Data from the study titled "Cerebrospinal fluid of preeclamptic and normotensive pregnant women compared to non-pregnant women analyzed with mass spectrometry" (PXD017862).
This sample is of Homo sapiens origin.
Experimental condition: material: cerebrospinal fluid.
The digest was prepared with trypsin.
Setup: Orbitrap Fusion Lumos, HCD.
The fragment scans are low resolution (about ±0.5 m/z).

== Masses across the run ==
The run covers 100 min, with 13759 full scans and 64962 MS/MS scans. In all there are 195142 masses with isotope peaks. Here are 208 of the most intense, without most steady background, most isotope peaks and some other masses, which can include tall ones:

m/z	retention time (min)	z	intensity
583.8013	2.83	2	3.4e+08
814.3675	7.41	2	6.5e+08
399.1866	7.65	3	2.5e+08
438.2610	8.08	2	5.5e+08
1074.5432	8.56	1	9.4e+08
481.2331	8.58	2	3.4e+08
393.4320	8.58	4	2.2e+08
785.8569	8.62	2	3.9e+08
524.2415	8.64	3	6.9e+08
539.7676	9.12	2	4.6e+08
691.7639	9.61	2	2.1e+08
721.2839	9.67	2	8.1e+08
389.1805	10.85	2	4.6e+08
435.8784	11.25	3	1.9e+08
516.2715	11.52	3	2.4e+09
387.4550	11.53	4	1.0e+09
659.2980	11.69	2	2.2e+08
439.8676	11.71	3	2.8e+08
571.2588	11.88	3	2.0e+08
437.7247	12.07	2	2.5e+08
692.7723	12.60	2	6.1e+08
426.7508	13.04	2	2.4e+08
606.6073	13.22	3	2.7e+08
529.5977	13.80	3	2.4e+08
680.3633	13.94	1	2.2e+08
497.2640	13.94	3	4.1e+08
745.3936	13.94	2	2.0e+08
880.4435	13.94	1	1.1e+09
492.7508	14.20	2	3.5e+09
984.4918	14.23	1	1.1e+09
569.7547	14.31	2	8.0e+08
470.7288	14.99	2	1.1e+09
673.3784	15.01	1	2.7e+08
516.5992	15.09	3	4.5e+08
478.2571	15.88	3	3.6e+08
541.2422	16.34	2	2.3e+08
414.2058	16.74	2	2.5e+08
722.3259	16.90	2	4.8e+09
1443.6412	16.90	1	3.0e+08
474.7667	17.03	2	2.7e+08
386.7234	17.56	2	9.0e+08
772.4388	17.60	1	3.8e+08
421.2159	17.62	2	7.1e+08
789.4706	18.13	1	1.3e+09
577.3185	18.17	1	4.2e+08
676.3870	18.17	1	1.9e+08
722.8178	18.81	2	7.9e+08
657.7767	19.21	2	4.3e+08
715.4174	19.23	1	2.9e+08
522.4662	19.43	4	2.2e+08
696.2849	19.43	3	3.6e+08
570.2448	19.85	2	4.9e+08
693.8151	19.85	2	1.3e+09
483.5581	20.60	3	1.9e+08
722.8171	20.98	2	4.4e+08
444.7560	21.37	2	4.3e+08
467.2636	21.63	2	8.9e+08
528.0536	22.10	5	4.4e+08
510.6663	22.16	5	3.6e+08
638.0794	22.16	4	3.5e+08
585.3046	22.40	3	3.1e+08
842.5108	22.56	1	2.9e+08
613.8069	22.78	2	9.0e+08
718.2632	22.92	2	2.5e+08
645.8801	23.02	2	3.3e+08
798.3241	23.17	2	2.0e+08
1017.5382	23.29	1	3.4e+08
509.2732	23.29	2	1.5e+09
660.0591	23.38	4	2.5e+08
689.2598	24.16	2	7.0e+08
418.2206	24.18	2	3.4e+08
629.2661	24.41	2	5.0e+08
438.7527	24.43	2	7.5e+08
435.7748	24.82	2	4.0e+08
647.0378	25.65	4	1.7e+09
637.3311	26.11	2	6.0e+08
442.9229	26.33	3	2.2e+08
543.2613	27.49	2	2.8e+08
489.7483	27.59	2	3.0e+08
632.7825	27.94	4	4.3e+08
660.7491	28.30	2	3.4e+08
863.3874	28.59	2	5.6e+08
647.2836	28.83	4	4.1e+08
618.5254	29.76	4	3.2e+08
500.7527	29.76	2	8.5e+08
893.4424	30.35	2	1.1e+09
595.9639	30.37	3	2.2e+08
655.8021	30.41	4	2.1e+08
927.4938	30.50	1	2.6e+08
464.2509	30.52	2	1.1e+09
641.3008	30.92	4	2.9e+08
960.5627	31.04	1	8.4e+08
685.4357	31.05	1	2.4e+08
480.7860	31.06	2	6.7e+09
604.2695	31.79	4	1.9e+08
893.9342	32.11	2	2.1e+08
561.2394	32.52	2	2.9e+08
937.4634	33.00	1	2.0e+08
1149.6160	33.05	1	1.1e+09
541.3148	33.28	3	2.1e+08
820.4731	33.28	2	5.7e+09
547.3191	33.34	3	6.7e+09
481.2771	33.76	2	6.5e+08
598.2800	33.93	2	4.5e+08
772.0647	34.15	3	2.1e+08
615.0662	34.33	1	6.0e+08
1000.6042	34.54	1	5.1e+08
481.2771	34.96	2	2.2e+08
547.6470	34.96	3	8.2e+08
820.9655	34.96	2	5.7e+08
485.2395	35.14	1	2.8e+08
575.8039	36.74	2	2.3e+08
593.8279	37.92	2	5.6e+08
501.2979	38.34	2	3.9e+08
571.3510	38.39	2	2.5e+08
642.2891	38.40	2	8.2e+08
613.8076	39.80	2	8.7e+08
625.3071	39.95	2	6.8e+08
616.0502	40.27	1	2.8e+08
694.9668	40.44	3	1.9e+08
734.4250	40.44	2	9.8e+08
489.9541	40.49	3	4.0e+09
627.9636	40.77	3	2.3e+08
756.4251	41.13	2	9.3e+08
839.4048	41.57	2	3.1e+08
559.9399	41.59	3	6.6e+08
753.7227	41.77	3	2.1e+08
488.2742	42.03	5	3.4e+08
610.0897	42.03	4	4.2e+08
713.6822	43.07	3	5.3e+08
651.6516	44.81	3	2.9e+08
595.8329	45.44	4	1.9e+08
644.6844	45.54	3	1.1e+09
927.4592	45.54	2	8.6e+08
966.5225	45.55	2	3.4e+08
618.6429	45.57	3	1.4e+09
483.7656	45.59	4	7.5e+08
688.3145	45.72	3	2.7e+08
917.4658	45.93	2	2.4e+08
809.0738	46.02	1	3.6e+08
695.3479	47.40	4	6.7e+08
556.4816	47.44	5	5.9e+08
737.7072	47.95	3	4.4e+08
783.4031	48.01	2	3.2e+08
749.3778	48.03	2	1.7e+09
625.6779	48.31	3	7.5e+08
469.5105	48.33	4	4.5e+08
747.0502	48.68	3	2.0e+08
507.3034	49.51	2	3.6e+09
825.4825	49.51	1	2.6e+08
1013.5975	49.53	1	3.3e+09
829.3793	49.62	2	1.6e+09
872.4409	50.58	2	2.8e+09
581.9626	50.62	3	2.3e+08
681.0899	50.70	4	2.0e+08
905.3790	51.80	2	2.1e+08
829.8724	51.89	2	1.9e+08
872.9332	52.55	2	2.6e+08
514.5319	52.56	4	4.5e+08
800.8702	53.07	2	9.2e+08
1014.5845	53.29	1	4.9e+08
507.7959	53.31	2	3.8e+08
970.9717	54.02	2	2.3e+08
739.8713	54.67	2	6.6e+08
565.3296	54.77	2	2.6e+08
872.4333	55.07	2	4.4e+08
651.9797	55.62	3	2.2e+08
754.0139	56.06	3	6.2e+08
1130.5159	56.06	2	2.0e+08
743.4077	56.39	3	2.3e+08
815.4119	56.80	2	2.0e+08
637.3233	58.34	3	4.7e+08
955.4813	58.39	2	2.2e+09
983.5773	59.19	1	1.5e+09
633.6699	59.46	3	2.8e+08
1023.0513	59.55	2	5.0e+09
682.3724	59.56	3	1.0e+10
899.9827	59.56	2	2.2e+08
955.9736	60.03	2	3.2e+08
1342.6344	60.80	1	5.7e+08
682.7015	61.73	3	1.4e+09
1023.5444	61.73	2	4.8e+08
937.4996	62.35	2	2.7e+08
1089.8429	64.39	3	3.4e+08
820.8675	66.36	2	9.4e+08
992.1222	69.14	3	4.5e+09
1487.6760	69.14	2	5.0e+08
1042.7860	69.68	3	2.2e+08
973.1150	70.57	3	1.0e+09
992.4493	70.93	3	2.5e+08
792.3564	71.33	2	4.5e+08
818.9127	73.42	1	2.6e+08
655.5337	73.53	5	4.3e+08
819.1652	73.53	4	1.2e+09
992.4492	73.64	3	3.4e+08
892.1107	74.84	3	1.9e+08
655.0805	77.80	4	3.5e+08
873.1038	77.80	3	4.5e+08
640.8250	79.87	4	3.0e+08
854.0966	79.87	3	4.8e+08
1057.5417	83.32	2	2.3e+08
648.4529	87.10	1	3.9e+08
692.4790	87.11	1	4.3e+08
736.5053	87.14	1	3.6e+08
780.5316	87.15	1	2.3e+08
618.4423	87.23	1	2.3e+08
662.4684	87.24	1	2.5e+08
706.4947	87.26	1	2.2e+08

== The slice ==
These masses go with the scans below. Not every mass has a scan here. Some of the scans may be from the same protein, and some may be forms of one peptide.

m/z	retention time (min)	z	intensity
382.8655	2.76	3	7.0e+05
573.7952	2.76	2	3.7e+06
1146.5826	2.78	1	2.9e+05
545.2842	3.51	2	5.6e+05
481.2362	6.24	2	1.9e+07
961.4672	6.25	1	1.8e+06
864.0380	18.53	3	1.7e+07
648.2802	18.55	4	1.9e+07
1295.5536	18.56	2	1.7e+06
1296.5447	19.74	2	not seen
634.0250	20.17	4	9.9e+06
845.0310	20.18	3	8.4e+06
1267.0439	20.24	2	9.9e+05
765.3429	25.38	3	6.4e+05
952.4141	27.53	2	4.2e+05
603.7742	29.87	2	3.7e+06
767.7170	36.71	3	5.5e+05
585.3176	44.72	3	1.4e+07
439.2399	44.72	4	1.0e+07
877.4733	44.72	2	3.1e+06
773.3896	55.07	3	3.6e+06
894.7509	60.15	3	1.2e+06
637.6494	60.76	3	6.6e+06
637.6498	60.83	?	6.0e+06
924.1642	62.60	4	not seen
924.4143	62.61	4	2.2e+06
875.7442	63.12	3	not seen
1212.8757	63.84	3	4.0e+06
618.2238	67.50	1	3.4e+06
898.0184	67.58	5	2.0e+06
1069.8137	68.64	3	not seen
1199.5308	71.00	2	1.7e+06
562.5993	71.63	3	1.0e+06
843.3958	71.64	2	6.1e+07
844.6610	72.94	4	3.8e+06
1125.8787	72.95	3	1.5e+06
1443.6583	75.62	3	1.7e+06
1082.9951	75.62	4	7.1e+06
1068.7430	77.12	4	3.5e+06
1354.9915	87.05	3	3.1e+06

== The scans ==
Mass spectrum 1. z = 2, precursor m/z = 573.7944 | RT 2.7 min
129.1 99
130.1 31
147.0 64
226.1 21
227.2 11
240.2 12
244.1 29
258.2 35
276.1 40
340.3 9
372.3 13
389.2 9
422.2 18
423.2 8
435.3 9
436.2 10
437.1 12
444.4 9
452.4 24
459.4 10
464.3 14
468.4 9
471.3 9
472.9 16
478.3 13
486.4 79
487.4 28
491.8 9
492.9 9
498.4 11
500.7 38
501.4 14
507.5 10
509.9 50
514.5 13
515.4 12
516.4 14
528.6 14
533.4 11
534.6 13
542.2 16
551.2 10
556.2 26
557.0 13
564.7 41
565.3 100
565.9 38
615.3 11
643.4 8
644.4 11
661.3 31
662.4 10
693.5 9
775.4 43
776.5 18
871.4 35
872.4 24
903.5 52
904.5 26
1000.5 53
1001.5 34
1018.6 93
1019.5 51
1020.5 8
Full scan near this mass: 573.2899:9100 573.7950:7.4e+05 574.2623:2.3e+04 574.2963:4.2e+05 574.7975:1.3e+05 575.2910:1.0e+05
Possible identities:
* KDKC[Carbamidomethyl]EPLEK | secure
From: Alpha-1-acid glycoprotein 1 (ORM1, P02763) (or a close relative)
Fragment assignments: parent-18^2+ 565.3; y1-18 129.1; y8 1018.6; y4 486.4; y1 147.0; b8 1000.5; y7 903.5; y8 13C 1019.5; y8^2+ 509.9; y6 775.4; y2 276.1; b7 871.4; b8 13C 1001.5; b5 661.3; b2 244.1; y4 13C 487.4; y7 13C 904.5; y7^2+ 452.4; b7 13C 872.4; b2-18 226.1; y6 13C 776.5; b3 372.3; b5-17 644.4; y5 615.3; b5 13C 662.4; y3 389.2; b5-18 643.4

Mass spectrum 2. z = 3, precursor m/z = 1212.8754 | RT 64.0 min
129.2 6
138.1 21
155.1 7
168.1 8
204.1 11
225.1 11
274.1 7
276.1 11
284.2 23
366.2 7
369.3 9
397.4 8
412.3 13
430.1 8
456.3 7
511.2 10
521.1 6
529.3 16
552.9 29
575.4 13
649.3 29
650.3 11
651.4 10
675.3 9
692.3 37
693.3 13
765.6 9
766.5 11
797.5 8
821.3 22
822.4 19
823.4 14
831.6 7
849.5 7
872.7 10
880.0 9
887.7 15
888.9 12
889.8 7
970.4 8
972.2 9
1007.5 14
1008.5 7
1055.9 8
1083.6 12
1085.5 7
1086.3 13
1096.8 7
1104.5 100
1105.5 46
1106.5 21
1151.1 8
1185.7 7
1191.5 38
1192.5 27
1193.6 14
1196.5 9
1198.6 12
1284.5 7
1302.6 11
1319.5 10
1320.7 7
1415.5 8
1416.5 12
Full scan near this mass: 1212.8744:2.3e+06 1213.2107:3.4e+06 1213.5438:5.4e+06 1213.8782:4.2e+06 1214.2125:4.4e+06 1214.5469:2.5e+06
Possible identities:
* ADDKVYPGEQYTYMLLATEEQSPGEGDGNCVTR | probable
From: Ceruloplasmin (CP, P00450)
Fragment assignments: y11 1104.5; y11 13C 1105.5; y12 1191.5; b6 692.3; y6 649.3; y11^2+ 552.9; y12 13C 1192.5; b3-18 284.2; y8 821.3; b5 529.3; y10 1007.5; b6 13C 693.3; y2 276.1; y6 13C 650.3; y13-17 1302.6; y13 1319.5; b5-18 511.2; b6-17 675.3; b4 430.1; y10 13C 1008.5; a3 274.1; y13 13C 1320.7; b10-18 1085.5

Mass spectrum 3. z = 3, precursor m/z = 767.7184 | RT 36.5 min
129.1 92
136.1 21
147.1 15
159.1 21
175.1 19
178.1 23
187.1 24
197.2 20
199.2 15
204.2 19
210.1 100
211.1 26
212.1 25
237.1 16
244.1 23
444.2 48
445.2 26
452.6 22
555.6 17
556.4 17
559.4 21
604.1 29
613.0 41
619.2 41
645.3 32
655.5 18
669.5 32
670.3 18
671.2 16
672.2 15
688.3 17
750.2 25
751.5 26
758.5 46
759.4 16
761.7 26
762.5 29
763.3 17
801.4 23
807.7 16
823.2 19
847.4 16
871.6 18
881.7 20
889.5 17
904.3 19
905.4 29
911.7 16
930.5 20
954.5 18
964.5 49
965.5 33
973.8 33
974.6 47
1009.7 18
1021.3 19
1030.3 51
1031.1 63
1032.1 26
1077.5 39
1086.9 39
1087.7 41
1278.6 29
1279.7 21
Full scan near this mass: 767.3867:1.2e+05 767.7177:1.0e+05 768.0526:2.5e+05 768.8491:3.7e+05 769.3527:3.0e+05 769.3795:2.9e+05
Possible identities:
* KLISVDTEHSNIYLQ[Deamidated]N[Deamidated]GPDR | secure
From: Ceruloplasmin (CP, P00450)
Fragment assignments: y18^2+ 1030.3; y8 964.5; y4 444.2; b11^2+ 613.0; y19^2+ 1086.9; y9 1077.5; y8 13C 965.5; y17^2+ 973.8; b12^2+ 669.5; y11 1278.6; b3^2+ 178.1; y7 801.4; Imm-Y 136.1; y11 13C 1279.7; y5 559.4; y16^2+ 930.5; y1 175.1; y6 688.3; b14^2+ 807.7

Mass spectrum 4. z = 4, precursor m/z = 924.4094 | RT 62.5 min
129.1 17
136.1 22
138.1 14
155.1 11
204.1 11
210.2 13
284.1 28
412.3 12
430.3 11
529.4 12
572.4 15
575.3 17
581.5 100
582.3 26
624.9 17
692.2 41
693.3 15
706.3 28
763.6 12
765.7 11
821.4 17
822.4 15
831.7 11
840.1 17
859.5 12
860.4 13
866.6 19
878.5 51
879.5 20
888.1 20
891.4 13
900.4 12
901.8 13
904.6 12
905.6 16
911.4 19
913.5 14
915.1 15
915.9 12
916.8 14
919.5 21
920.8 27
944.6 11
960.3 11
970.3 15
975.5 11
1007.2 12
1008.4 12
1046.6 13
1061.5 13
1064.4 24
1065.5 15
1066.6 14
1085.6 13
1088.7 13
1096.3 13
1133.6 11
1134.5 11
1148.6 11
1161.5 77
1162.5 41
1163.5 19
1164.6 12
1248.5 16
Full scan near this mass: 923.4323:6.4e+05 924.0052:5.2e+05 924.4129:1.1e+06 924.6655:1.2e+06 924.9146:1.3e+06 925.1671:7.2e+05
Possible identities:
* ADDKVYPGEQYTYMLLATEEQ[Deamidated]SPGEGDGNC[Carbamidomethyl]VTR | outside chance
From: Ceruloplasmin (CP, P00450), if the peptide is right
Fragment assignments: y11^2+ 581.5; y11 1161.5; y8 878.5; y11 13C 1162.5; b6 692.2; y6 706.3; b3-18 284.1; y10 1064.4; Imm-Y 136.1; b15^2+ 888.1; y8 13C 879.5; y7 821.4; y12^2+ or b11-18^2+ 624.9; y12 1248.5; y10 13C 1065.5; b6 13C 693.3; b4-18 412.3; b5 529.4; y17^2+ 904.6; b9 975.5; b16^2+ 944.6; b4 430.3; b14^2+ 831.7

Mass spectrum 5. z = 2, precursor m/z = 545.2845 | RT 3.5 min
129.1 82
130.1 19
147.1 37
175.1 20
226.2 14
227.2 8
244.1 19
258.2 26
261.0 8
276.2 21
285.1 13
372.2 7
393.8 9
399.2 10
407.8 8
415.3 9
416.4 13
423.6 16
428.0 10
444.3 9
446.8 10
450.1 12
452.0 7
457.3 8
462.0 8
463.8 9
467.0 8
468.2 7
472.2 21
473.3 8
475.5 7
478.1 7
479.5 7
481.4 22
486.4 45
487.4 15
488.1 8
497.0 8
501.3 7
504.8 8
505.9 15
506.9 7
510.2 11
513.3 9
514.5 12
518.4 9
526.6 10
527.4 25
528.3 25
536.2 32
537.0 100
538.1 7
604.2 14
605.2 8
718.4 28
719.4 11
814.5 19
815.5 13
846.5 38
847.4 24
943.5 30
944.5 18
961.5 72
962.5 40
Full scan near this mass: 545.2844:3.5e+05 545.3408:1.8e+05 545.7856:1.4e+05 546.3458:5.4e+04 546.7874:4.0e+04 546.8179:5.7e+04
Relative to scan 1, this peptide measures about 57.02 Da lighter. Recurring here: that scan's b2, y1, y2 and y4. Shifted by that mass: scan 1's b5 to 604.2, b7 to 814.5, b8 to 943.5, y6 to 718.4, y7 to 846.5.
Possible identities:
* KDKCEPLEK | secure
From: Alpha-1-acid glycoprotein 1 (ORM1, P02763) (or a close relative)
Fragment assignments: y1-18 129.1; y8 961.5; y4 486.4; y8 13C 962.5; y7 846.5; y1 147.1; parent-18^2+ 536.2; b8 943.5; y6 718.4; y2-18 258.2; y7 13C 847.4; y8^2+ 481.4; b8^2+ or y8-18^2+ 472.2; y2 276.2; b2 244.1; b7 814.5; y4 13C 487.4; b2-18 226.2; b5 604.2; b7 13C 815.5; y6 13C 719.4; b4-18 457.3; b5 13C 605.2; b7^2+ 407.8; b4 475.5; y4-18 468.2

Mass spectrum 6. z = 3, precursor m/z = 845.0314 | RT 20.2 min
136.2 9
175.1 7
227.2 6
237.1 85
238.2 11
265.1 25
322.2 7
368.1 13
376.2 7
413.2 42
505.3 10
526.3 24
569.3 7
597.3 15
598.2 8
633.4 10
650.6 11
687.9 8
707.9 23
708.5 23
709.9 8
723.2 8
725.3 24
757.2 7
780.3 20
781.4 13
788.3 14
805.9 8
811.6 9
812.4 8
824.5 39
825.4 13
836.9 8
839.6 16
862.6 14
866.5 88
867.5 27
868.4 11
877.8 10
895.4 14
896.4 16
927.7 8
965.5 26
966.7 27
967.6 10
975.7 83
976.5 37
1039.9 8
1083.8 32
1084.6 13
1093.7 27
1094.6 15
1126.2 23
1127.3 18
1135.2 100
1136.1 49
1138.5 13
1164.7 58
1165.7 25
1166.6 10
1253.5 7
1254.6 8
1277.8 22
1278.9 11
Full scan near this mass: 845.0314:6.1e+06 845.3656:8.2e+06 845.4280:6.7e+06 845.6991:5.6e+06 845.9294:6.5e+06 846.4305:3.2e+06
Possible identities:
* TYCSEPEKVDKDNEDFQESNR | secure
From: Ceruloplasmin (CP, P00450)
Fragment assignments: y19^2+ 1135.2; a2 237.1; y16^2+ 975.7; y18^2+ 1083.8; y16-18^2+ 966.7; b2 265.1; y19-18^2+ 1126.2; y6 780.3; y7 895.4; y14^2+ 862.6; b3 368.1; y9 1138.5; y6 13C 781.4; y4 505.3; y5 633.4; b15^2+ 877.8; Imm-Y 136.2; y17^2+ 1039.9; y1 175.1; y3 376.2; y10 1253.5; y19^3+ 757.2

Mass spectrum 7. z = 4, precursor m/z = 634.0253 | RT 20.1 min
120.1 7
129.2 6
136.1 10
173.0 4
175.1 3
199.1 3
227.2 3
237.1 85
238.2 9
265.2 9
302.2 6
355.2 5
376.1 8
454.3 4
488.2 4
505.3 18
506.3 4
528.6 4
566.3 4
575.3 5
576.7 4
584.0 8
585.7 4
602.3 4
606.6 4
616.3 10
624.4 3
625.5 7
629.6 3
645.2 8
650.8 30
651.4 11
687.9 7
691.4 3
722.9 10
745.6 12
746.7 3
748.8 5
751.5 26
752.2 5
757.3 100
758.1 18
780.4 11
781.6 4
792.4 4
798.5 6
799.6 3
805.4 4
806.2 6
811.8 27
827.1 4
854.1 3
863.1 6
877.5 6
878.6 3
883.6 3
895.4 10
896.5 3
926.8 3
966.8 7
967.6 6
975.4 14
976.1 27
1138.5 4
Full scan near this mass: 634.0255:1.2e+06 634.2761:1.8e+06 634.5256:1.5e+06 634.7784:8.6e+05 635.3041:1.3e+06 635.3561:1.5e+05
Same neutral mass as scan 6, at another charge and at about the same time. The peaks in common include scan 6's y1, y3, y4, y6, y7, y9, y16^2+ and y19^3+.
Possible identities:
* TYCSEPEKVDKDNEDFQESNR | secure
From: Ceruloplasmin (CP, P00450)
Fragment assignments: y19^3+ 757.3; a2 237.1; y16^3+ 650.8; b14-17^2+ or y20^3+ 811.8; y4 505.3; y16^2+ 975.4; y6 780.4; y5-17 616.3; y7 895.4; Imm-Y 136.1; y18^3+ 722.9; b2 265.2; y3 376.1; Imm-F 120.1; y13^2+ 798.5; y12^2+ 748.8; y4 13C 506.3; y9 1138.5; y6 13C 781.6; y4-17 488.2; b10^2+ 576.7; y1 175.1; y7 13C 896.5; y11^2+ 691.4; y15^2+ 926.8

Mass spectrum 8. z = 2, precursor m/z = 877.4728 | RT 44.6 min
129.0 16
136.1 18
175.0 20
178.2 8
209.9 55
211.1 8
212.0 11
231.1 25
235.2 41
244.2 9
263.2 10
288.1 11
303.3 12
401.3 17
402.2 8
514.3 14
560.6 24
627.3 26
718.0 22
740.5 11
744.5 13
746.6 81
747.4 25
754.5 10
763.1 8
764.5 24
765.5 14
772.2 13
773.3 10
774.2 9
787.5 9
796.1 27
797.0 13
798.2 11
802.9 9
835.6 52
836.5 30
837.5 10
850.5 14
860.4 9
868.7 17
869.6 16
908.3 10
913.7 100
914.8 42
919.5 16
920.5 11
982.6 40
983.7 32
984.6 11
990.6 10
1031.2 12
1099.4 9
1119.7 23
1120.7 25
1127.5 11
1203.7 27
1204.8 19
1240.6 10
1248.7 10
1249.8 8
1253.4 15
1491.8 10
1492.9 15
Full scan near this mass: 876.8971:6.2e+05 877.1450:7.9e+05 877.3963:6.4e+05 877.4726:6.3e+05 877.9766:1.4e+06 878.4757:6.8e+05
Possible identities:
* YVGGQ[Deamidated]EHFAHLLILR | probable
From: Alpha-1-acid glycoprotein 1 (ORM1, P02763)
Fragment assignments: y13^2+ or y6-18 746.6; y7 835.6; a2 235.2; y8 982.6; y8 13C 983.7; y7 13C 836.5; y14^2+ 796.1; y5 627.3; y6 764.5; y9^2+ 560.6; y9 1119.7; y12^2+ 718.0; y1 175.0; y3 401.3; parent-18^2+ 868.7; b8 919.5; y4 514.3; y6 13C 765.5; b10 1127.5; y2 288.1; b8 13C 920.5; y13 1491.8; y10 1248.7; b2 263.2; b11 1240.6; a10 1099.4; y10 13C 1249.8

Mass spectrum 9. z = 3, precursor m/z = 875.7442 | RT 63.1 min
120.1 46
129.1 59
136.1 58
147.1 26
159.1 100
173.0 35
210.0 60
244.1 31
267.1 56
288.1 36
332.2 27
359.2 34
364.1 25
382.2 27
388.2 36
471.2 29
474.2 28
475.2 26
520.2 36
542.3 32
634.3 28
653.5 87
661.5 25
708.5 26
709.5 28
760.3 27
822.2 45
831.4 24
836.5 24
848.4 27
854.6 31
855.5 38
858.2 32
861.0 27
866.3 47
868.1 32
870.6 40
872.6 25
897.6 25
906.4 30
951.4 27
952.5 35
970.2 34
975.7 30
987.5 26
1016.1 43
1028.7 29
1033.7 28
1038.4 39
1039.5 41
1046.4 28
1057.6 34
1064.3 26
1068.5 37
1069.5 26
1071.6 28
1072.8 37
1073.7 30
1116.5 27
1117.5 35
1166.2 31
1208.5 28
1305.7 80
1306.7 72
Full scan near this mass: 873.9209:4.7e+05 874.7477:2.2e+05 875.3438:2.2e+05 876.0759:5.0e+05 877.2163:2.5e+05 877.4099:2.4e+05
Possible identities:
* MYSVNGYTFGSLPGLSMCAEDRVK | secure
From: Ceruloplasmin (CP, P00450)
Fragment assignments: y12^2+ 653.5; y12 1305.7; y12 13C 1306.7; y1-18 129.1; Imm-Y 136.1; a2 267.1; Imm-F 120.1; y19^2+ 1016.1; y9 1038.4; y16^2+ 855.5; y20^2+ 1072.8; y6^2+ 359.2; y22^2+ 1166.2; y17^2+ 906.4; b9-17 or b20-18^2+ 1046.4; y11 1208.5; b13^2+ 709.5; b6-18 634.3; y8 951.4; b3 382.2; y1 147.1; y18^2+ 987.5; b3-18 364.1

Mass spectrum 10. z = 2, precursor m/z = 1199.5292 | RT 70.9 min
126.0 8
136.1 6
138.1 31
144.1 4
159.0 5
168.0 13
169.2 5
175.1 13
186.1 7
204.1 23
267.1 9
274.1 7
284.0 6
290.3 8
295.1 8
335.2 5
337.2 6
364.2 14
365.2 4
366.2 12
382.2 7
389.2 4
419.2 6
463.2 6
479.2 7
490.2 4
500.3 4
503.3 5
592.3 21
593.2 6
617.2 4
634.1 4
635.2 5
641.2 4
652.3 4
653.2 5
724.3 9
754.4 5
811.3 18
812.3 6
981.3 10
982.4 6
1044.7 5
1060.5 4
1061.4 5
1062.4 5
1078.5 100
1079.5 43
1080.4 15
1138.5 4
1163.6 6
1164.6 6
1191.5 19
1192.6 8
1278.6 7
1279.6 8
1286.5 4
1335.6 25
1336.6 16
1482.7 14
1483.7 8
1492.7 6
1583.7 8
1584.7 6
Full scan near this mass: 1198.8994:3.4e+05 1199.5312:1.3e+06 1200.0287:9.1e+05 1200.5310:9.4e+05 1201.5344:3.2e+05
Compared with scan 9, the neutral mass is about 227.17 Da lighter. Shared peaks include scan 9's b3. Moved by the same mass: scan 9's y8 to 724.3 (y6 here), y9 to 811.3 (y7 here), y11 to 981.3 (y9 here), y12 to 1078.5 (y10 here).
Possible identities:
* MYSVNGYTFGSLPGLSMCAEDR | secure
From: Ceruloplasmin (CP, P00450)
Fragment assignments: y10 1078.5; y10 13C 1079.5; y13 1335.6; y11 1191.5; y7 811.3; y13 13C 1336.6; b3-18 364.2; y14 1482.7; y1 175.1; y9 981.3; a2 267.1; y6 724.3; y15 1583.7; y2 290.3; y14 13C 1483.7; b2 295.1; y11 13C 1192.6; b3 382.2; y12 1278.6; y9 13C 982.4; Imm-Y 136.1; y3 419.2; y7 13C 812.3; y15 13C 1584.7; b4-18 463.2; y5 593.2; b6-17 635.2; y10-17 1061.4; y4 490.2; b6 652.3; y10-18 1060.5; b3-18 13C 365.2

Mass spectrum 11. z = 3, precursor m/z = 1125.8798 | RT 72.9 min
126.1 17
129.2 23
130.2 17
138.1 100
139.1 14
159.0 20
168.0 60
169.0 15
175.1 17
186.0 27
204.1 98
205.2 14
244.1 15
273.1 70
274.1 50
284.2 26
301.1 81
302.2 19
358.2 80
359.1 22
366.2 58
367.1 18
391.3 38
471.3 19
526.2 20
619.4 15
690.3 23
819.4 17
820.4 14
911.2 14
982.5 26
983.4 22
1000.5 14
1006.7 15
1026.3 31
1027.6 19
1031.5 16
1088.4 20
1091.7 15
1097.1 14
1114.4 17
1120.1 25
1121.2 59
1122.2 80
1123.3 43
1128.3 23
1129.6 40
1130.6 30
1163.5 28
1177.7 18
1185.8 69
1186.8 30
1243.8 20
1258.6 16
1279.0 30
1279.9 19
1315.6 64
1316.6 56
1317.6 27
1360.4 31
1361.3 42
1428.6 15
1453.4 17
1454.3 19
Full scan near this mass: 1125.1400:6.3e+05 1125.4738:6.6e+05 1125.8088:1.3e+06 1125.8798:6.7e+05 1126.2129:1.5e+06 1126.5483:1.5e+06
Possible identities:
* NWGLSVYADKPETTKEQLGEFYEALDCLR | secure
From: Alpha-1-acid glycoprotein 1 (ORM1, P02763)
Fragment assignments: b2 301.1; b3 358.2; a2 273.1; y20^2+ 1185.8; y11 1315.6; y11 13C 1316.6; y9 1129.6; y3 391.3; y23^2+ 1360.4; y9 13C 1130.6; b22^2+ or y22^2+ 1279.0; y8 982.5; b2-17 284.2; parent-18^3+ 1120.1; y6 690.3; b3 13C 359.1; Imm-W 159.0; b4 471.3; y25^2+ 1453.4; y7 819.4; y1 175.1; y10 1258.6; y5 619.4; y12 1428.6

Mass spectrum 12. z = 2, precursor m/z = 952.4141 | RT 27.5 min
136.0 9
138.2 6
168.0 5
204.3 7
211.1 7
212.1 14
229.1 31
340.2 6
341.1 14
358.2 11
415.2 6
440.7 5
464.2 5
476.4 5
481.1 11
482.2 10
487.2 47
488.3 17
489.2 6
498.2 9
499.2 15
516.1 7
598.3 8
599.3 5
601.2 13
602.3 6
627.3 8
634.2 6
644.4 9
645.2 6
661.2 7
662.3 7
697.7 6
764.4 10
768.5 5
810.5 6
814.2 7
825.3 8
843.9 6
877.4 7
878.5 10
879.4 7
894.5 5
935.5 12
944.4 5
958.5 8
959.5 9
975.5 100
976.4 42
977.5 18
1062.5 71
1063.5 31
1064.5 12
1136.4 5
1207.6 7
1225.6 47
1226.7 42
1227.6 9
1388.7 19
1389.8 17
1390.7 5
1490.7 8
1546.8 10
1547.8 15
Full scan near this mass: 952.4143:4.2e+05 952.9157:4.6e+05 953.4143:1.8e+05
Possible identities:
* NNEGTYYSPNYNPQSR | secure
From: Ceruloplasmin (CP, P00450)
Fragment assignments: y8 975.5; y9 1062.5; y10 1225.6; y4 487.2; y8 13C 976.4; y10 13C 1226.7; b2 229.1; y9 13C 1063.5; y11 1388.7; y11 13C 1389.8; b5-17 499.2; b3-17 341.1; b2-17 212.1; y5 601.2; b3 358.2; y6 764.4; y7 878.5; y13 1546.8; Imm-Y 136.0; b5-18 498.2; b7-17 825.3; y8-17 958.5; b2-18 211.1; b6-17 662.3; b6-18 661.2; y7 13C 879.4; y10-18 1207.6; y5 13C 602.3; b4 415.2; b3-18 340.2

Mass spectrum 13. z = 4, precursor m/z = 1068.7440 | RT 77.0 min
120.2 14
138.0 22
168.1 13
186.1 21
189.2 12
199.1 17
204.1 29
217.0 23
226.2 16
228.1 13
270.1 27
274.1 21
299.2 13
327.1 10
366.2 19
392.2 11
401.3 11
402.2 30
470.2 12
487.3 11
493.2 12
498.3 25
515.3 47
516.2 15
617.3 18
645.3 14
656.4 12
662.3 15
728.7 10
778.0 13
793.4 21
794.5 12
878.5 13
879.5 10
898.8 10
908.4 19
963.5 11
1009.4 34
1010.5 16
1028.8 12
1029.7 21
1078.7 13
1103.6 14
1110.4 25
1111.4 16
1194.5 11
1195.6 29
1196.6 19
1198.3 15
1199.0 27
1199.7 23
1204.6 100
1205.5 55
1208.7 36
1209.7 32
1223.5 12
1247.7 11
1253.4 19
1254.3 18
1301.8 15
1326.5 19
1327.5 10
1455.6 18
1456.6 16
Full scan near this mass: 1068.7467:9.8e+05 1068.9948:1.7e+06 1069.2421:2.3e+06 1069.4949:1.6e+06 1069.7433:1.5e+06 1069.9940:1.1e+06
Possible identities:
* DTANLFPQTSLTLHMWPDTEGTFNVECLTTDHYTGGMK | secure
From: Ceruloplasmin (CP, P00450)
Fragment assignments: y32^3+ 1204.6; b5 515.3; y22^2+ 1208.7; y9 1009.4; b4 402.2; b3-18 270.1; y10 1110.4; b5-17 498.3; y22-18^2+ 1199.7; b2 217.0; y7 793.4; y8 or y16^2+ 908.4; y33^3+ 1253.4; y12 1326.5; y13 1455.6; b2-18 199.1; y10 13C 1111.4; y9 13C 1010.5; y13 13C 1456.6; y23^2+ 1301.8; b5 13C 516.2; b6 662.3; Imm-F 120.2; b6-17 or b12^2+ 645.3; y14^2+ 778.0; y3^2+ 168.1; y6 656.4; y27^3+ 1028.8; a2 189.2; y5 493.2; y7 13C 794.5; y11 1223.5; a5 487.3; y4 392.2; y12 13C 1327.5

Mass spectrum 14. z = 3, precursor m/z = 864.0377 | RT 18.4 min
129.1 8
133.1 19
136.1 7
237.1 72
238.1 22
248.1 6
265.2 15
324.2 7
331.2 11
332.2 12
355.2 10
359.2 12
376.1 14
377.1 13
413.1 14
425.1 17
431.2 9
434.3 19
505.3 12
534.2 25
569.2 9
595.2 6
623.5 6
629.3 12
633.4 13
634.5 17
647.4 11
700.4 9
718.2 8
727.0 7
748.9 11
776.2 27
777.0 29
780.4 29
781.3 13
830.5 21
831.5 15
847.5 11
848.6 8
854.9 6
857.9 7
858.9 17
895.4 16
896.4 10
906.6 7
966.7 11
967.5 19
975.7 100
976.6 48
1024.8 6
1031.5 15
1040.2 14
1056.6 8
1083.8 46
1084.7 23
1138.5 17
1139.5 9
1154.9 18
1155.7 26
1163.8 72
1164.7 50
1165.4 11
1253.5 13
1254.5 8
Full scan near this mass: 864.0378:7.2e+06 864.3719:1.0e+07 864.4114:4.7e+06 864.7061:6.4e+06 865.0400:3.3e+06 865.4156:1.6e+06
Against scan 6, this peptide measures about 57.02 Da heavier. Recurring here: that scan's y5, y6, y7, y9, y10, y16^2+, y17^2+ and y18^2+. Moved by the same mass, divided by the ion's charge: scan 6's b3 to 425.1, y19^2+ to 1163.8, y19^3+ to 776.2.
Possible identities:
* TYC[Carbamidomethyl]SEPEKVDKDNEDFQESNR | secure
From: Ceruloplasmin (CP, P00450)
Fragment assignments: y16^2+ 975.7; y19^2+ 1163.8; a2 237.1; y18^2+ 1083.8; y6 780.4; y19^3+ 776.2; y20^3+ 830.5; b3 425.1; y9 1138.5; y7 895.4; b2 265.2; y17^2+ 1040.2; y3 376.1; y10 1253.5; y5 633.4; y6 13C 781.3; y3-17 359.2; y4 505.3; y12^2+ 748.9; y7 13C 896.4; y9 13C 1139.5; y10 13C 1254.5; b12^2+ 727.0; Imm-Y 136.1

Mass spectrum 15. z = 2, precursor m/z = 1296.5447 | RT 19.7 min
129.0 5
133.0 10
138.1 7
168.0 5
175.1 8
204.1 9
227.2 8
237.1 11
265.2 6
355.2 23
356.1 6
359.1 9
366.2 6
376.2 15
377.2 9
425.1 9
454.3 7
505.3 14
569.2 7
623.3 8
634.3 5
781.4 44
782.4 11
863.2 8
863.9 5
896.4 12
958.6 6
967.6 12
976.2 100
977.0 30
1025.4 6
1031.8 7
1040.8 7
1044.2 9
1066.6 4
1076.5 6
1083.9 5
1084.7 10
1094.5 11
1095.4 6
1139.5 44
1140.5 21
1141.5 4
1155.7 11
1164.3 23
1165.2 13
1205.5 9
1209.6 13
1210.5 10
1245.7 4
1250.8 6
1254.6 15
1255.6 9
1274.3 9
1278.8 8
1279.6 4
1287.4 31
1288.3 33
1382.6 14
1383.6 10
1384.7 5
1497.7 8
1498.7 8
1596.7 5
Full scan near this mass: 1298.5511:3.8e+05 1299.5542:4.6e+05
Possible identities:
* TYC[Carbamidomethyl]SEPEKVDKDNEDFQ[Deamidated]ESNR at M+1 | probable
From: Ceruloplasmin (CP, P00450)
Fragment assignments: y16^2+ 976.2; y9 1139.5; y6 781.4; parent-18^2+ 1287.4; y19^2+ 1164.3; y9 13C 1140.5; y3 376.2; y10 1254.6; y11 1382.6; y4 505.3; b10 1209.6; y7 896.4; b9 1094.5; a2 237.1; y6 13C 782.4; b10 13C 1210.5; y11 13C 1383.6; y10 13C 1255.6; b17^2+ 1044.2; b3 425.1; y12 1497.7; y1 175.1; b5-18 623.3; y12 13C 1498.7; y14^2+ 863.2; b9 13C 1095.4; y8 1025.4; b2 265.2; b9-18 1076.5; y5 634.3; y13 1596.7; a9 1066.6; y20^2+ 1245.7

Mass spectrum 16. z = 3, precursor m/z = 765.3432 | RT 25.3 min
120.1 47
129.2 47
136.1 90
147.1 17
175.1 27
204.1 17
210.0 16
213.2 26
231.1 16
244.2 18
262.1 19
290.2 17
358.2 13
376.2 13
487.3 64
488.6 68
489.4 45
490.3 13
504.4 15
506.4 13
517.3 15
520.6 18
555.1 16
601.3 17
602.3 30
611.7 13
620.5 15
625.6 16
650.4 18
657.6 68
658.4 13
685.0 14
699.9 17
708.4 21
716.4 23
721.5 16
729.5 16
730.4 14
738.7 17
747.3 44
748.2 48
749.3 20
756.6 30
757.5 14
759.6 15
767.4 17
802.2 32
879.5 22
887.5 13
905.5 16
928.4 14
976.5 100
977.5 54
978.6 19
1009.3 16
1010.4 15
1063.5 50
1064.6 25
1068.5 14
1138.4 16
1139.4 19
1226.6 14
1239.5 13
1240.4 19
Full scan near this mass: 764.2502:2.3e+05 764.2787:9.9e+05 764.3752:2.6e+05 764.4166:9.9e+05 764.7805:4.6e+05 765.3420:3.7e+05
Possible identities:
* FNKNNEGTYYSPNYN[Deamidated]PQSR | probable
* FNKNNEGTYYSPN[Deamidated]YNPQSR | outside chance
From: Ceruloplasmin (CP, P00450)
Fragment assignments, taking the likeliest candidate: y8 976.5; Imm-Y 136.1; y4 487.3; y8 13C 977.5; y9 1063.5; Imm-F 120.1; b6 747.3; b13-18^2+ 756.6; y5 602.3; y1 175.1; y9 13C 1064.6; y7 879.5; b12^2+ 708.4; y2 or b2 262.1; b5-17 601.3; b8 905.5; b4 504.4; parent-18^3+ 759.6; b9 1068.5; y10 1226.6

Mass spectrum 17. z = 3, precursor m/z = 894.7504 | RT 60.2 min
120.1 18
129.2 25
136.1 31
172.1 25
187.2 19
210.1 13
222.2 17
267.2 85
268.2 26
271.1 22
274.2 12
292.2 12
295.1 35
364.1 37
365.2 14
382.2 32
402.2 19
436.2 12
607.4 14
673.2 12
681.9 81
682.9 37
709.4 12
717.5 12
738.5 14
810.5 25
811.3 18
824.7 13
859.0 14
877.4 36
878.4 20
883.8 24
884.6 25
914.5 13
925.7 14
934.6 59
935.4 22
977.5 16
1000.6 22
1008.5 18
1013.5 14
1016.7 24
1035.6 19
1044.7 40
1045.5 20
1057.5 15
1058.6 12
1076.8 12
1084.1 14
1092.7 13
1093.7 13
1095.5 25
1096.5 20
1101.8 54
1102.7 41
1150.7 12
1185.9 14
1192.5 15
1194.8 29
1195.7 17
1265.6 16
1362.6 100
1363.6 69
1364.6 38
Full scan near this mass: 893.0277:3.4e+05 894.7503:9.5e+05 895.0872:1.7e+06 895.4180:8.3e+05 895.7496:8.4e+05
Against scan 9, this peptide measures about 57.02 Da heavier. Recurring here: that scan's b3 and b13^2+. Moved by the same mass, divided by the ion's charge: that scan's y8 to 1008.5, y9 to 1095.5, y11 to 1265.6, y12 to 1362.6, y12^2+ to 681.9.
Possible identities:
* MYSVNGYTFGSLPGLSMC[Carbamidomethyl]AEDRVK | secure
From: Ceruloplasmin (CP, P00450)
Fragment assignments: y12 1362.6; a2 267.2; y12^2+ 681.9; y12 13C 1363.6; y17^2+ 934.6; y20^2+ 1101.8; y19^2+ 1044.7; b3-18 364.1; y7 877.4; b2 295.1; b3 382.2; Imm-Y 136.1; y22^2+ 1194.8; y9 1095.5; y15^2+ 810.5; y9 13C 1096.5; y7 13C 878.4; y19-18^2+ 1035.6; y3 402.2; Imm-F 120.1; y8 1008.5; y11 1265.6; y17-18^2+ 925.7; y13^2+ 738.5; y20-18^2+ 1092.7; b13^2+ 709.4; y6 717.5

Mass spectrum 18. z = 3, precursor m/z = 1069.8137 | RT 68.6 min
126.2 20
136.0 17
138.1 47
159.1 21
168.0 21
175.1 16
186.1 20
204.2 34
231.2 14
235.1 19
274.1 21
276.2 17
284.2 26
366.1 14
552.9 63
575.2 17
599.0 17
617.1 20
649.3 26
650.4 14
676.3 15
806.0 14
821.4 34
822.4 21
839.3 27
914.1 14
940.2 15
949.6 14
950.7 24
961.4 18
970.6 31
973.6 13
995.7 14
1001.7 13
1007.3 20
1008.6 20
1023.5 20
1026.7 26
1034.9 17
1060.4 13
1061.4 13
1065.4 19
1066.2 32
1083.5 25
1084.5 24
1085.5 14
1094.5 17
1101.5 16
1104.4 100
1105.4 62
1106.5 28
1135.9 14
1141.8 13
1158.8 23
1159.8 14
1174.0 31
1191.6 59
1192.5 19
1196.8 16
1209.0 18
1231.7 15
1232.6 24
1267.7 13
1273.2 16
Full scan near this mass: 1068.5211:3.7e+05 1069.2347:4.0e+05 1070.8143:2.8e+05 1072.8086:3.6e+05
Against scan 2, the neutral mass is about 429.19 Da lighter. The peaks in common include scan 2's y2, y6, y8, y10, y11, y11^2+ and y12.
Possible identities:
* VYPGEQYTYMLLATEEQSPGEGDGNCVTR | probable
From: Ceruloplasmin (CP, P00450)
Fragment assignments: y11 1104.4; y11^2+ 552.9; y11 13C 1105.4; y12 1191.6; y8 821.4; y6 649.3; b9-18 1083.5; b10 1232.6; y8 13C 822.4; y10 1007.3; y12 13C 1192.5; a2 235.1; Imm-Y 136.0; y2 276.2; b9 1101.5; y1 175.1; y6 13C 650.4; y23^2+ 1267.7

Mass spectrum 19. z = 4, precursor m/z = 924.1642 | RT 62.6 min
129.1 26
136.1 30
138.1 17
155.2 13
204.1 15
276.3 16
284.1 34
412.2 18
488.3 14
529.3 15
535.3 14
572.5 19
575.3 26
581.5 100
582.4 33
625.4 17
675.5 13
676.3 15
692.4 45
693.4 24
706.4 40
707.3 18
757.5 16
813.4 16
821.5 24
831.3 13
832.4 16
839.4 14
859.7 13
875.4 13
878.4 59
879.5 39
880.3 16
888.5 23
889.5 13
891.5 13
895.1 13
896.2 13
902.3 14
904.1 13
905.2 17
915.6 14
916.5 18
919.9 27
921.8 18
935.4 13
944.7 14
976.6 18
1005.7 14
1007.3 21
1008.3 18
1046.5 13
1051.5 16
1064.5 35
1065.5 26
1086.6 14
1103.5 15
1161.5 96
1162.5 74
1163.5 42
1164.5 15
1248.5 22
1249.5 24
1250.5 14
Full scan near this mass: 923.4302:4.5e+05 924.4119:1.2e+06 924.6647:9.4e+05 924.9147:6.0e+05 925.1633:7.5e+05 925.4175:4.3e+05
Against scan 2, the neutral mass is about 57.02 Da heavier. Recurring here: that scan's b5, b6 and y2. Moved by the same mass, divided by the ion's charge: scan 2's y6 to 706.4, y8 to 878.4, y10 to 1064.5, y11 to 1161.5, y11^2+ to 581.5.
Possible identities:
* ADDKVYPGEQYTYMLLATEEQSPGEGDGNC[Carbamidomethyl]VTR | probable
From: Ceruloplasmin (CP, P00450)
Fragment assignments: y11^2+ 581.5; y11 1161.5; y11 13C 1162.5; y8 878.4; b6 692.4; y6 706.4; y8 13C 879.5; y10 1064.5; b3-18 284.1; Imm-Y 136.1; parent-18^4+ 919.9; y10 13C 1065.5; b11-17 1249.5; b6 13C 693.4; y7 821.5; y12 1248.5; y6 13C 707.3; b4-18 412.2; y2 276.3; b10 1103.5; b5 529.3; y4 535.3; b11-17 13C 1250.5; b9^2+ 488.3; b16^2+ 944.7; y17^2+ 904.1; b14^2+ 831.3; b16-18^2+ 935.4

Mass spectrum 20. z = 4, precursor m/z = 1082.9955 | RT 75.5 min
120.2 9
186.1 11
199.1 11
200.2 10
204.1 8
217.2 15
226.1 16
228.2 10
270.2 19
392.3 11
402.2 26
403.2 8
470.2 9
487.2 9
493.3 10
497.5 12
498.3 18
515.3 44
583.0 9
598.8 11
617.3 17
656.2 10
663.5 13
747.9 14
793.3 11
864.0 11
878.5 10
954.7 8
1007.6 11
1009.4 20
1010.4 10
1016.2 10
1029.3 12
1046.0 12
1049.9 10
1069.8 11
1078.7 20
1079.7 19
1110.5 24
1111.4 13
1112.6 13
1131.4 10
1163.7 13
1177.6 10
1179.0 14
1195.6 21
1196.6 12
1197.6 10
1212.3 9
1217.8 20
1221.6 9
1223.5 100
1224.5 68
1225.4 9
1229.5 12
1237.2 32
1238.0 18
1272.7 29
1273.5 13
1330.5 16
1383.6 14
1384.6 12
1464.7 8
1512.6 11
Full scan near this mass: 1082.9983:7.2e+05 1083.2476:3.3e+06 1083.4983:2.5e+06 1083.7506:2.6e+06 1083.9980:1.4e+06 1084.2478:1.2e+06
Against scan 13, the neutral mass is about 57.01 Da heavier. Recurring here: scan 13's b5, y4, y5, y6, y7, y9, y10 and y11. Shifted by that mass, divided by the ion's charge: scan 13's y12 to 1383.6, y13 to 1512.6, y22^2+ to 1237.2, y23^2+ to 1330.5.
Possible identities:
* DTANLFPQTSLTLHMWPDTEGTFNVEC[Carbamidomethyl]LTTDHYTGGMK | probable
From: Ceruloplasmin (CP, P00450)
Fragment assignments: y11 1223.5; y11 13C 1224.5; b5 515.3; y22^2+ 1237.2; b12-17 or y33^3+ 1272.7; b4 402.2; y10 1110.5; y9 1009.4; parent-18^4+ 1078.7; b3-18 270.2; b5-17 498.3; y23^2+ 1330.5; b2 217.2; b21^2+ 1179.0; y12 1383.6; y10 13C 1111.4; y12 13C 1384.6; b22^2+ 1229.5; y13 1512.6; b2-18 199.1; y7 793.3; y4 392.3; y9 13C 1010.4; y5 493.3; y6 656.2; y20^2+ 1131.4; y18^2+ 1016.2; Imm-F 120.2; b4 13C 403.2

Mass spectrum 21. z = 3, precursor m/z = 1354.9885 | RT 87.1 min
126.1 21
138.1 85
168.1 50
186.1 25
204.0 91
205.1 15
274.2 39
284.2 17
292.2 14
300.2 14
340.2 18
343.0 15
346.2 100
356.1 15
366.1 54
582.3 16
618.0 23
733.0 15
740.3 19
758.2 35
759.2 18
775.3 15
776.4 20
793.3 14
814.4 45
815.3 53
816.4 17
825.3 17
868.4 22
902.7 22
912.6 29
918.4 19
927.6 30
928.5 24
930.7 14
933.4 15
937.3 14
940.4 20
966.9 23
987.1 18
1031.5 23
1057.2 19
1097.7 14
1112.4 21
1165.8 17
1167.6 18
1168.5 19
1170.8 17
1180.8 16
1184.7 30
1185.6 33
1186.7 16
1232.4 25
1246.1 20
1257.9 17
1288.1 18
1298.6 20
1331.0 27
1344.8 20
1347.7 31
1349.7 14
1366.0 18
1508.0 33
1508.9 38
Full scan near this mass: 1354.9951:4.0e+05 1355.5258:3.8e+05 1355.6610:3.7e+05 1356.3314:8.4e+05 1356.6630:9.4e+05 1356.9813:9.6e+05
Possible identities:
* SGAGTEDSAC[Carbamidomethyl]IPWAYYSTVDQ[Deamidated]VKDLYSGLIGPLIVC[Carbamidomethyl]R | favoured
From: Ceruloplasmin (CP, P00450), if the peptide is right
Fragment assignments: y2^2+ 168.1; y7 814.4; y4^2+ 274.2; b9-18 758.2; y26^2+ 1508.0; y12 1347.7; y11 1184.7; y8 927.6; y23^2+ 1331.0; b11-18 1031.5; b10-18 918.4; y6-17 740.3; b9-18 13C 759.2; y24^2+ 1366.0; y21^2+ or y11-17 1167.6; b22^2+ 1180.8; b5-18 356.1; y10 1097.7; b25-18^2+ 1349.7

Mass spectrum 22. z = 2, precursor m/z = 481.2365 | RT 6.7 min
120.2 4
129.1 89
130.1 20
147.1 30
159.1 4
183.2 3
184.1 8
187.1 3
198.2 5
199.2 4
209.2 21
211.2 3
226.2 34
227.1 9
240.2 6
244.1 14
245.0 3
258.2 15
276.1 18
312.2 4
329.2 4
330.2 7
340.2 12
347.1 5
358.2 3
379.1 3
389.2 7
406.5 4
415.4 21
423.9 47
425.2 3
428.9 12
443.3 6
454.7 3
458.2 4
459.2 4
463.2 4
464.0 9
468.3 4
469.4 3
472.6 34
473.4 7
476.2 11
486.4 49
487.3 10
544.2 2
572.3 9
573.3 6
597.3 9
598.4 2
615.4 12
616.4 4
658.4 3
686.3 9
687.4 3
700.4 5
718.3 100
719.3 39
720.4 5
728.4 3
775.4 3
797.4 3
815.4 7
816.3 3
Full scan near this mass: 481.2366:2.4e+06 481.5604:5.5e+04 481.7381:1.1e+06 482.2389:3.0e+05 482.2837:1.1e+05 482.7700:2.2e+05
Relative to scan 5, this peptide measures about 128.10 Da lighter. Recurring here: that scan's y1, y2, y4 and y6. Moved by the same mass: that scan's b4 to 347.1 (b3 here), b5 to 476.2 (b4 here), b7 to 686.3 (b6 here), b8 to 815.4 (b7 here).
Possible identities:
* DKCEPLEK | secure
From: Alpha-1-acid glycoprotein 1 (ORM1, P02763) (or a close relative)
Fragment assignments: y6 718.3; y1-18 129.1; y4 486.4; y7^2+ 423.9; y6 13C 719.3; parent-18^2+ 472.6; b2-18 226.2; y1 147.1; y2 276.1; y2-18 258.2; b2 244.1; y5 615.4; b4 476.2; y4 13C 487.3; y5-18 597.3; b6 686.3; b7 815.4; y3 389.2; b3-17 330.2; b3 347.1; y6-18 700.4; b4-18 458.2; y5 13C 616.4; b3-18 329.2; y4-18 468.3; b7-18 797.4; b7 13C 816.3; b6 13C 687.4; a6 658.4

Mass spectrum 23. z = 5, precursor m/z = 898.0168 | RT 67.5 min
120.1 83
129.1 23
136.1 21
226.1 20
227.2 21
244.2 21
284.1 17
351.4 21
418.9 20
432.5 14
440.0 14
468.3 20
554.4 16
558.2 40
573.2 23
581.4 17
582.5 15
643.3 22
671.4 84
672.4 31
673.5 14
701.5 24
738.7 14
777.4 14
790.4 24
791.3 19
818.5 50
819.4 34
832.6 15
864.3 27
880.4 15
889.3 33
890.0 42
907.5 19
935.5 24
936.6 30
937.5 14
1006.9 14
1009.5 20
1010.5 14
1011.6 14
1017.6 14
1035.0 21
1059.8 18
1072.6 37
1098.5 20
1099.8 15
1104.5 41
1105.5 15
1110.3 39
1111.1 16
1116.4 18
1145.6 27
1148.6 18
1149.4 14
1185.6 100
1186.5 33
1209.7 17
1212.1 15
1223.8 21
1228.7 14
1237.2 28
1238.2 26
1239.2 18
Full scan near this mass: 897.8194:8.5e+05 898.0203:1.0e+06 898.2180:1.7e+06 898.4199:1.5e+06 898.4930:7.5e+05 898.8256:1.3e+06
Possible identities:
* RDTANLFPQ[Deamidated]TSLTLHMWPDTEGTFNVEC[Carbamidomethyl]LTTDHYTGGMK | uncertain
* RDTANLFPQTSLTLHMWPDTEGTFNVEC[Carbamidomethyl]LTTDHYTGGMK at M+1 | outside chance
* RDTANLFPQTSLTLHMWPDTEGTFN[Deamidated]VEC[Carbamidomethyl]LTTDHYTGGMK | outside chance
From: Ceruloplasmin (CP, P00450)
Fragment assignments, taking the likeliest candidate: b6 671.4; Imm-F 120.1; b7 818.5; b19-18^2+ 1104.5; b5 558.2; y10 1110.3; b6 13C 672.4; y22^2+ 1237.2; b10 1145.6; a7 790.4; a1 or y1-18 129.1; a6 643.3; Imm-Y 136.1; a2 244.2; y9 1009.5; y10 13C 1111.1; b21^2+ 1228.7; y9 13C 1010.5

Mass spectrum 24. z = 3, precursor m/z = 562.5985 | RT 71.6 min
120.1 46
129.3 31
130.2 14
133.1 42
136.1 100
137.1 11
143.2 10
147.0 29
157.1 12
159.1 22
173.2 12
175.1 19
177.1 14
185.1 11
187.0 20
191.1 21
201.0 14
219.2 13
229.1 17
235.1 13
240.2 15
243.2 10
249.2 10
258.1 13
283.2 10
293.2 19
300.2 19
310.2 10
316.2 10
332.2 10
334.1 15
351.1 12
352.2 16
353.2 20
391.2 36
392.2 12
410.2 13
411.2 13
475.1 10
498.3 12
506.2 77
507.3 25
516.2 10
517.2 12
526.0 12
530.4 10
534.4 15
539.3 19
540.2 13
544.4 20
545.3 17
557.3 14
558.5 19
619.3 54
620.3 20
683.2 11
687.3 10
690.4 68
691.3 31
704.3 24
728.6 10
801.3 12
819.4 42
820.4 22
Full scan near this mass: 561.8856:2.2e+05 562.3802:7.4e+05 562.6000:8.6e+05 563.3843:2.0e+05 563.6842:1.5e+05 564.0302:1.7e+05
Relative to scan 11, this peptide measures about 1689.84 Da lighter. Recurring here: that scan's y1, y3, y5, y6 and y7.
Possible identities:
* EQLGEFYEALDCLR | secure
From: Alpha-1-acid glycoprotein 1 (ORM1, P02763)
Fragment assignments: Imm-Y 136.1; y4 506.2; y6 690.4; y5 619.3; Imm-F 120.1; y7 819.4; y3 391.2; y6 13C 691.3; y4 13C 507.3; b6 704.3; y7 13C 820.4; b3-18 353.2; y5 13C 620.3; y1 175.1; b5-18 539.3; b9^2+ 534.4; b5 557.3; b2 258.1; y7^2+ or b4-18 410.2; y3 13C 392.2; y1-18 157.1; b6-17 687.3

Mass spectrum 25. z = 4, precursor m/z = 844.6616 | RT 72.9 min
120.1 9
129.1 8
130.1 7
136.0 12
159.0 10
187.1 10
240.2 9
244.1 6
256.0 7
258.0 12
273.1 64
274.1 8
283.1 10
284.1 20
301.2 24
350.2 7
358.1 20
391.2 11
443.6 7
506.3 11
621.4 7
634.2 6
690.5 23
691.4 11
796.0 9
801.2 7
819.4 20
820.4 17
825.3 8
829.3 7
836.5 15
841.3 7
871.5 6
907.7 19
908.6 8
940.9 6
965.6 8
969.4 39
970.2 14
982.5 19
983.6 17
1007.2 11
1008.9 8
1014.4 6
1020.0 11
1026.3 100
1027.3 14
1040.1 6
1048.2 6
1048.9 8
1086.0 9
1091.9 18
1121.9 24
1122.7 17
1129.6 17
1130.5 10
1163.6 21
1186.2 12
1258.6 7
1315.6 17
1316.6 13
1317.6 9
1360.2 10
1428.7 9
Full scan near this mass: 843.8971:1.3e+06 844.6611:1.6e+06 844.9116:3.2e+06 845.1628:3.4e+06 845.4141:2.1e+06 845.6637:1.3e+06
Same neutral mass as scan 11, at another charge and at about the same time. Recurring here: that scan's y6, y7, y8, y9, y10, y11, y12 and y23^2+.
Possible identities:
* NWGLSVYADKPETTKEQLGEFYEALDCLR | secure
From: Alpha-1-acid glycoprotein 1 (ORM1, P02763)
Fragment assignments: y27^3+ 1026.3; a2 273.1; y25^3+ 969.4; y19^2+ 1121.9; b2 301.2; y6 690.5; b2-17 284.1; y7 819.4; b3 358.1; y8 982.5; y15^2+ 907.7; y11 1315.6; y9 1129.6; y11 13C 1316.6; Imm-Y 136.0; y26^3+ 1007.2; y6 13C 691.4; y3 391.2; y4 506.3; b2-18 283.1; y23^2+ 1360.2; Imm-W 159.0; y9 13C 1130.5; y12 1428.7; Imm-F 120.1; y10 1258.6; y21^3+ 829.3

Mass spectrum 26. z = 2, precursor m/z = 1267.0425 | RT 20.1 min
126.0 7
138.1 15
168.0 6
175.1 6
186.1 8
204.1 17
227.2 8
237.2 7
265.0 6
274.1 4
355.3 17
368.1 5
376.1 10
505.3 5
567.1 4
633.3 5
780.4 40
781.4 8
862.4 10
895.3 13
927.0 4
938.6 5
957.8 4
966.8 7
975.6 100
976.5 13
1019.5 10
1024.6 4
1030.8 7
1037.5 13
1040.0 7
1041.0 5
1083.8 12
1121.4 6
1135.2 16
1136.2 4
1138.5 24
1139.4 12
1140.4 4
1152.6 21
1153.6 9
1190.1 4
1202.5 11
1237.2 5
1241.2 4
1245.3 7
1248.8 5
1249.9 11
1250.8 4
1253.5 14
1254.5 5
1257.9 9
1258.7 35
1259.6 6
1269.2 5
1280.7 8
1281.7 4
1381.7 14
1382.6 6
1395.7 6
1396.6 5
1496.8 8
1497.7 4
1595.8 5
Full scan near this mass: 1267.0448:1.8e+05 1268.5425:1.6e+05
The same neutral mass as scan 7, in a different charge state and at about the same time. The peaks in common include scan 7's y1, y3, y4, y6, y7, y9, y15^2+ and y16^2+.
Possible identities:
* TYCSEPEKVDKDNEDFQESNR | secure
From: Ceruloplasmin (CP, P00450)
Fragment assignments: y16^2+ 975.6; y6 780.4; y9 1138.5; b10 1152.6; y19^2+ 1135.2; y11 1381.7; y10 1253.5; y7 895.3; b9 1037.5; y9 13C 1139.4; y18^2+ 1083.8; y14^2+ 862.4; b9-18 1019.5; y3 376.1; b10 13C 1153.6; parent-18^2+ 1257.9; y12 1496.8; y6 13C 781.4; b11 1280.7; y17^2+ 1040.0; a2 237.2; y11 13C 1382.6; b12 1395.7; y9-17 1121.4; y1 175.1; b2 265.0; y10 13C 1254.5; y4 505.3; y13 1595.8; b12 13C 1396.6; b8 938.6; b3 368.1; y5 633.3; y15^2+ 927.0; y8 1024.6; b11 13C 1281.7; y12 13C 1497.7

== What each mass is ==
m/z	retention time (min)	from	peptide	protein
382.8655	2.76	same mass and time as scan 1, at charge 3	KDKC[Carbamidomethyl]EPLEK	ORM1 (or a close relative)
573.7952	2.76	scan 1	KDKC[Carbamidomethyl]EPLEK	ORM1 (or a close relative)
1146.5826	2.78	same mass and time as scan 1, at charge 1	KDKC[Carbamidomethyl]EPLEK	ORM1 (or a close relative)
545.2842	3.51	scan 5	KDKCEPLEK	ORM1 (or a close relative)
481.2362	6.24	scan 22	DKCEPLEK	ORM1 (or a close relative)
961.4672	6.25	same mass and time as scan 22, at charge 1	DKCEPLEK	ORM1 (or a close relative)
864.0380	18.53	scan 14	TYC[Carbamidomethyl]SEPEKVDKDNEDFQESNR	CP
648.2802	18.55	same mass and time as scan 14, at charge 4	TYC[Carbamidomethyl]SEPEKVDKDNEDFQESNR	CP
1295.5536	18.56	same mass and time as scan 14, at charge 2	TYC[Carbamidomethyl]SEPEKVDKDNEDFQESNR	CP
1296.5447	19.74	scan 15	TYC[Carbamidomethyl]SEPEKVDKDNEDFQ[Deamidated]ESNR at M+1	CP
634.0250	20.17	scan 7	TYCSEPEKVDKDNEDFQESNR	CP
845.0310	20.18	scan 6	TYCSEPEKVDKDNEDFQESNR	CP
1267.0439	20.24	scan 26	TYCSEPEKVDKDNEDFQESNR	CP
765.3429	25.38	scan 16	FNKNNEGTYYSPNYN[Deamidated]PQSR (site uncertain)	CP
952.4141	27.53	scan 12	NNEGTYYSPNYNPQSR	CP
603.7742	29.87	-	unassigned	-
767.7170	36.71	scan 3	KLISVDTEHSNIYLQ[Deamidated]N[Deamidated]GPDR	CP
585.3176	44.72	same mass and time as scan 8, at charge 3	YVGGQ[Deamidated]EHFAHLLILR	ORM1
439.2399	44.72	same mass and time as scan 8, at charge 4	YVGGQ[Deamidated]EHFAHLLILR	ORM1
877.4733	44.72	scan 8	YVGGQ[Deamidated]EHFAHLLILR	ORM1
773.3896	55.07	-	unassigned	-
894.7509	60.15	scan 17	MYSVNGYTFGSLPGLSMC[Carbamidomethyl]AEDRVK	CP
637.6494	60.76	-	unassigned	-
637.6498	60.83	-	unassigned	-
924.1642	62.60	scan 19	ADDKVYPGEQYTYMLLATEEQSPGEGDGNC[Carbamidomethyl]VTR	CP
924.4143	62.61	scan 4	ADDKVYPGEQYTYMLLATEEQ[Deamidated]SPGEGDGNC[Carbamidomethyl]VTR (only a guess)	CP, if the peptide is right
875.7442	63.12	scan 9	MYSVNGYTFGSLPGLSMCAEDRVK	CP
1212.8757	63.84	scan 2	ADDKVYPGEQYTYMLLATEEQSPGEGDGNCVTR	CP
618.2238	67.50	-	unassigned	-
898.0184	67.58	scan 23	RDTANLFPQ[Deamidated]TSLTLHMWPDTEGTFNVEC[Carbamidomethyl]LTTDHYTGGMK (modification uncertain)	CP
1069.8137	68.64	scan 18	VYPGEQYTYMLLATEEQSPGEGDGNCVTR	CP
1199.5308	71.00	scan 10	MYSVNGYTFGSLPGLSMCAEDR	CP
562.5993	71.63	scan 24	EQLGEFYEALDCLR	ORM1
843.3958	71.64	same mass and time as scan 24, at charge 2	EQLGEFYEALDCLR	ORM1
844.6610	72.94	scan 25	NWGLSVYADKPETTKEQLGEFYEALDCLR	ORM1
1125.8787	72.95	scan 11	NWGLSVYADKPETTKEQLGEFYEALDCLR	ORM1
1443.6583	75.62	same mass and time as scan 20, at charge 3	DTANLFPQTSLTLHMWPDTEGTFNVEC[Carbamidomethyl]LTTDHYTGGMK	CP
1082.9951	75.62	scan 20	DTANLFPQTSLTLHMWPDTEGTFNVEC[Carbamidomethyl]LTTDHYTGGMK	CP
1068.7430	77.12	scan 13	DTANLFPQTSLTLHMWPDTEGTFNVECLTTDHYTGGMK	CP
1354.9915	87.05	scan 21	SGAGTEDSAC[Carbamidomethyl]IPWAYYSTVDQ[Deamidated]VKDLYSGLIGPLIVC[Carbamidomethyl]R (uncertain)	CP, if the peptide is right

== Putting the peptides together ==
- Scans 1, 5, 8, 11, 22, 24 and 25: 5 peptides of Alpha-1-acid glycoprotein 1 (ORM1, P02763). These scans cover residues 109-123, 139-167 and 180-188 of its 201 residues. 2 of the peptides could also come from a close relative.
- Scans 2, 3, 6, 7, 9, 10, 12, 13, 14, 15, 16, 17, 18, 19, 20, 23 and 26: 10 peptides of Ceruloplasmin (CP, P00450). These scans cover residues 43-62, 145-177, 238-282, 482-500 and 672-710 of its 1065 residues. Scans 4 and 21 may belong here too.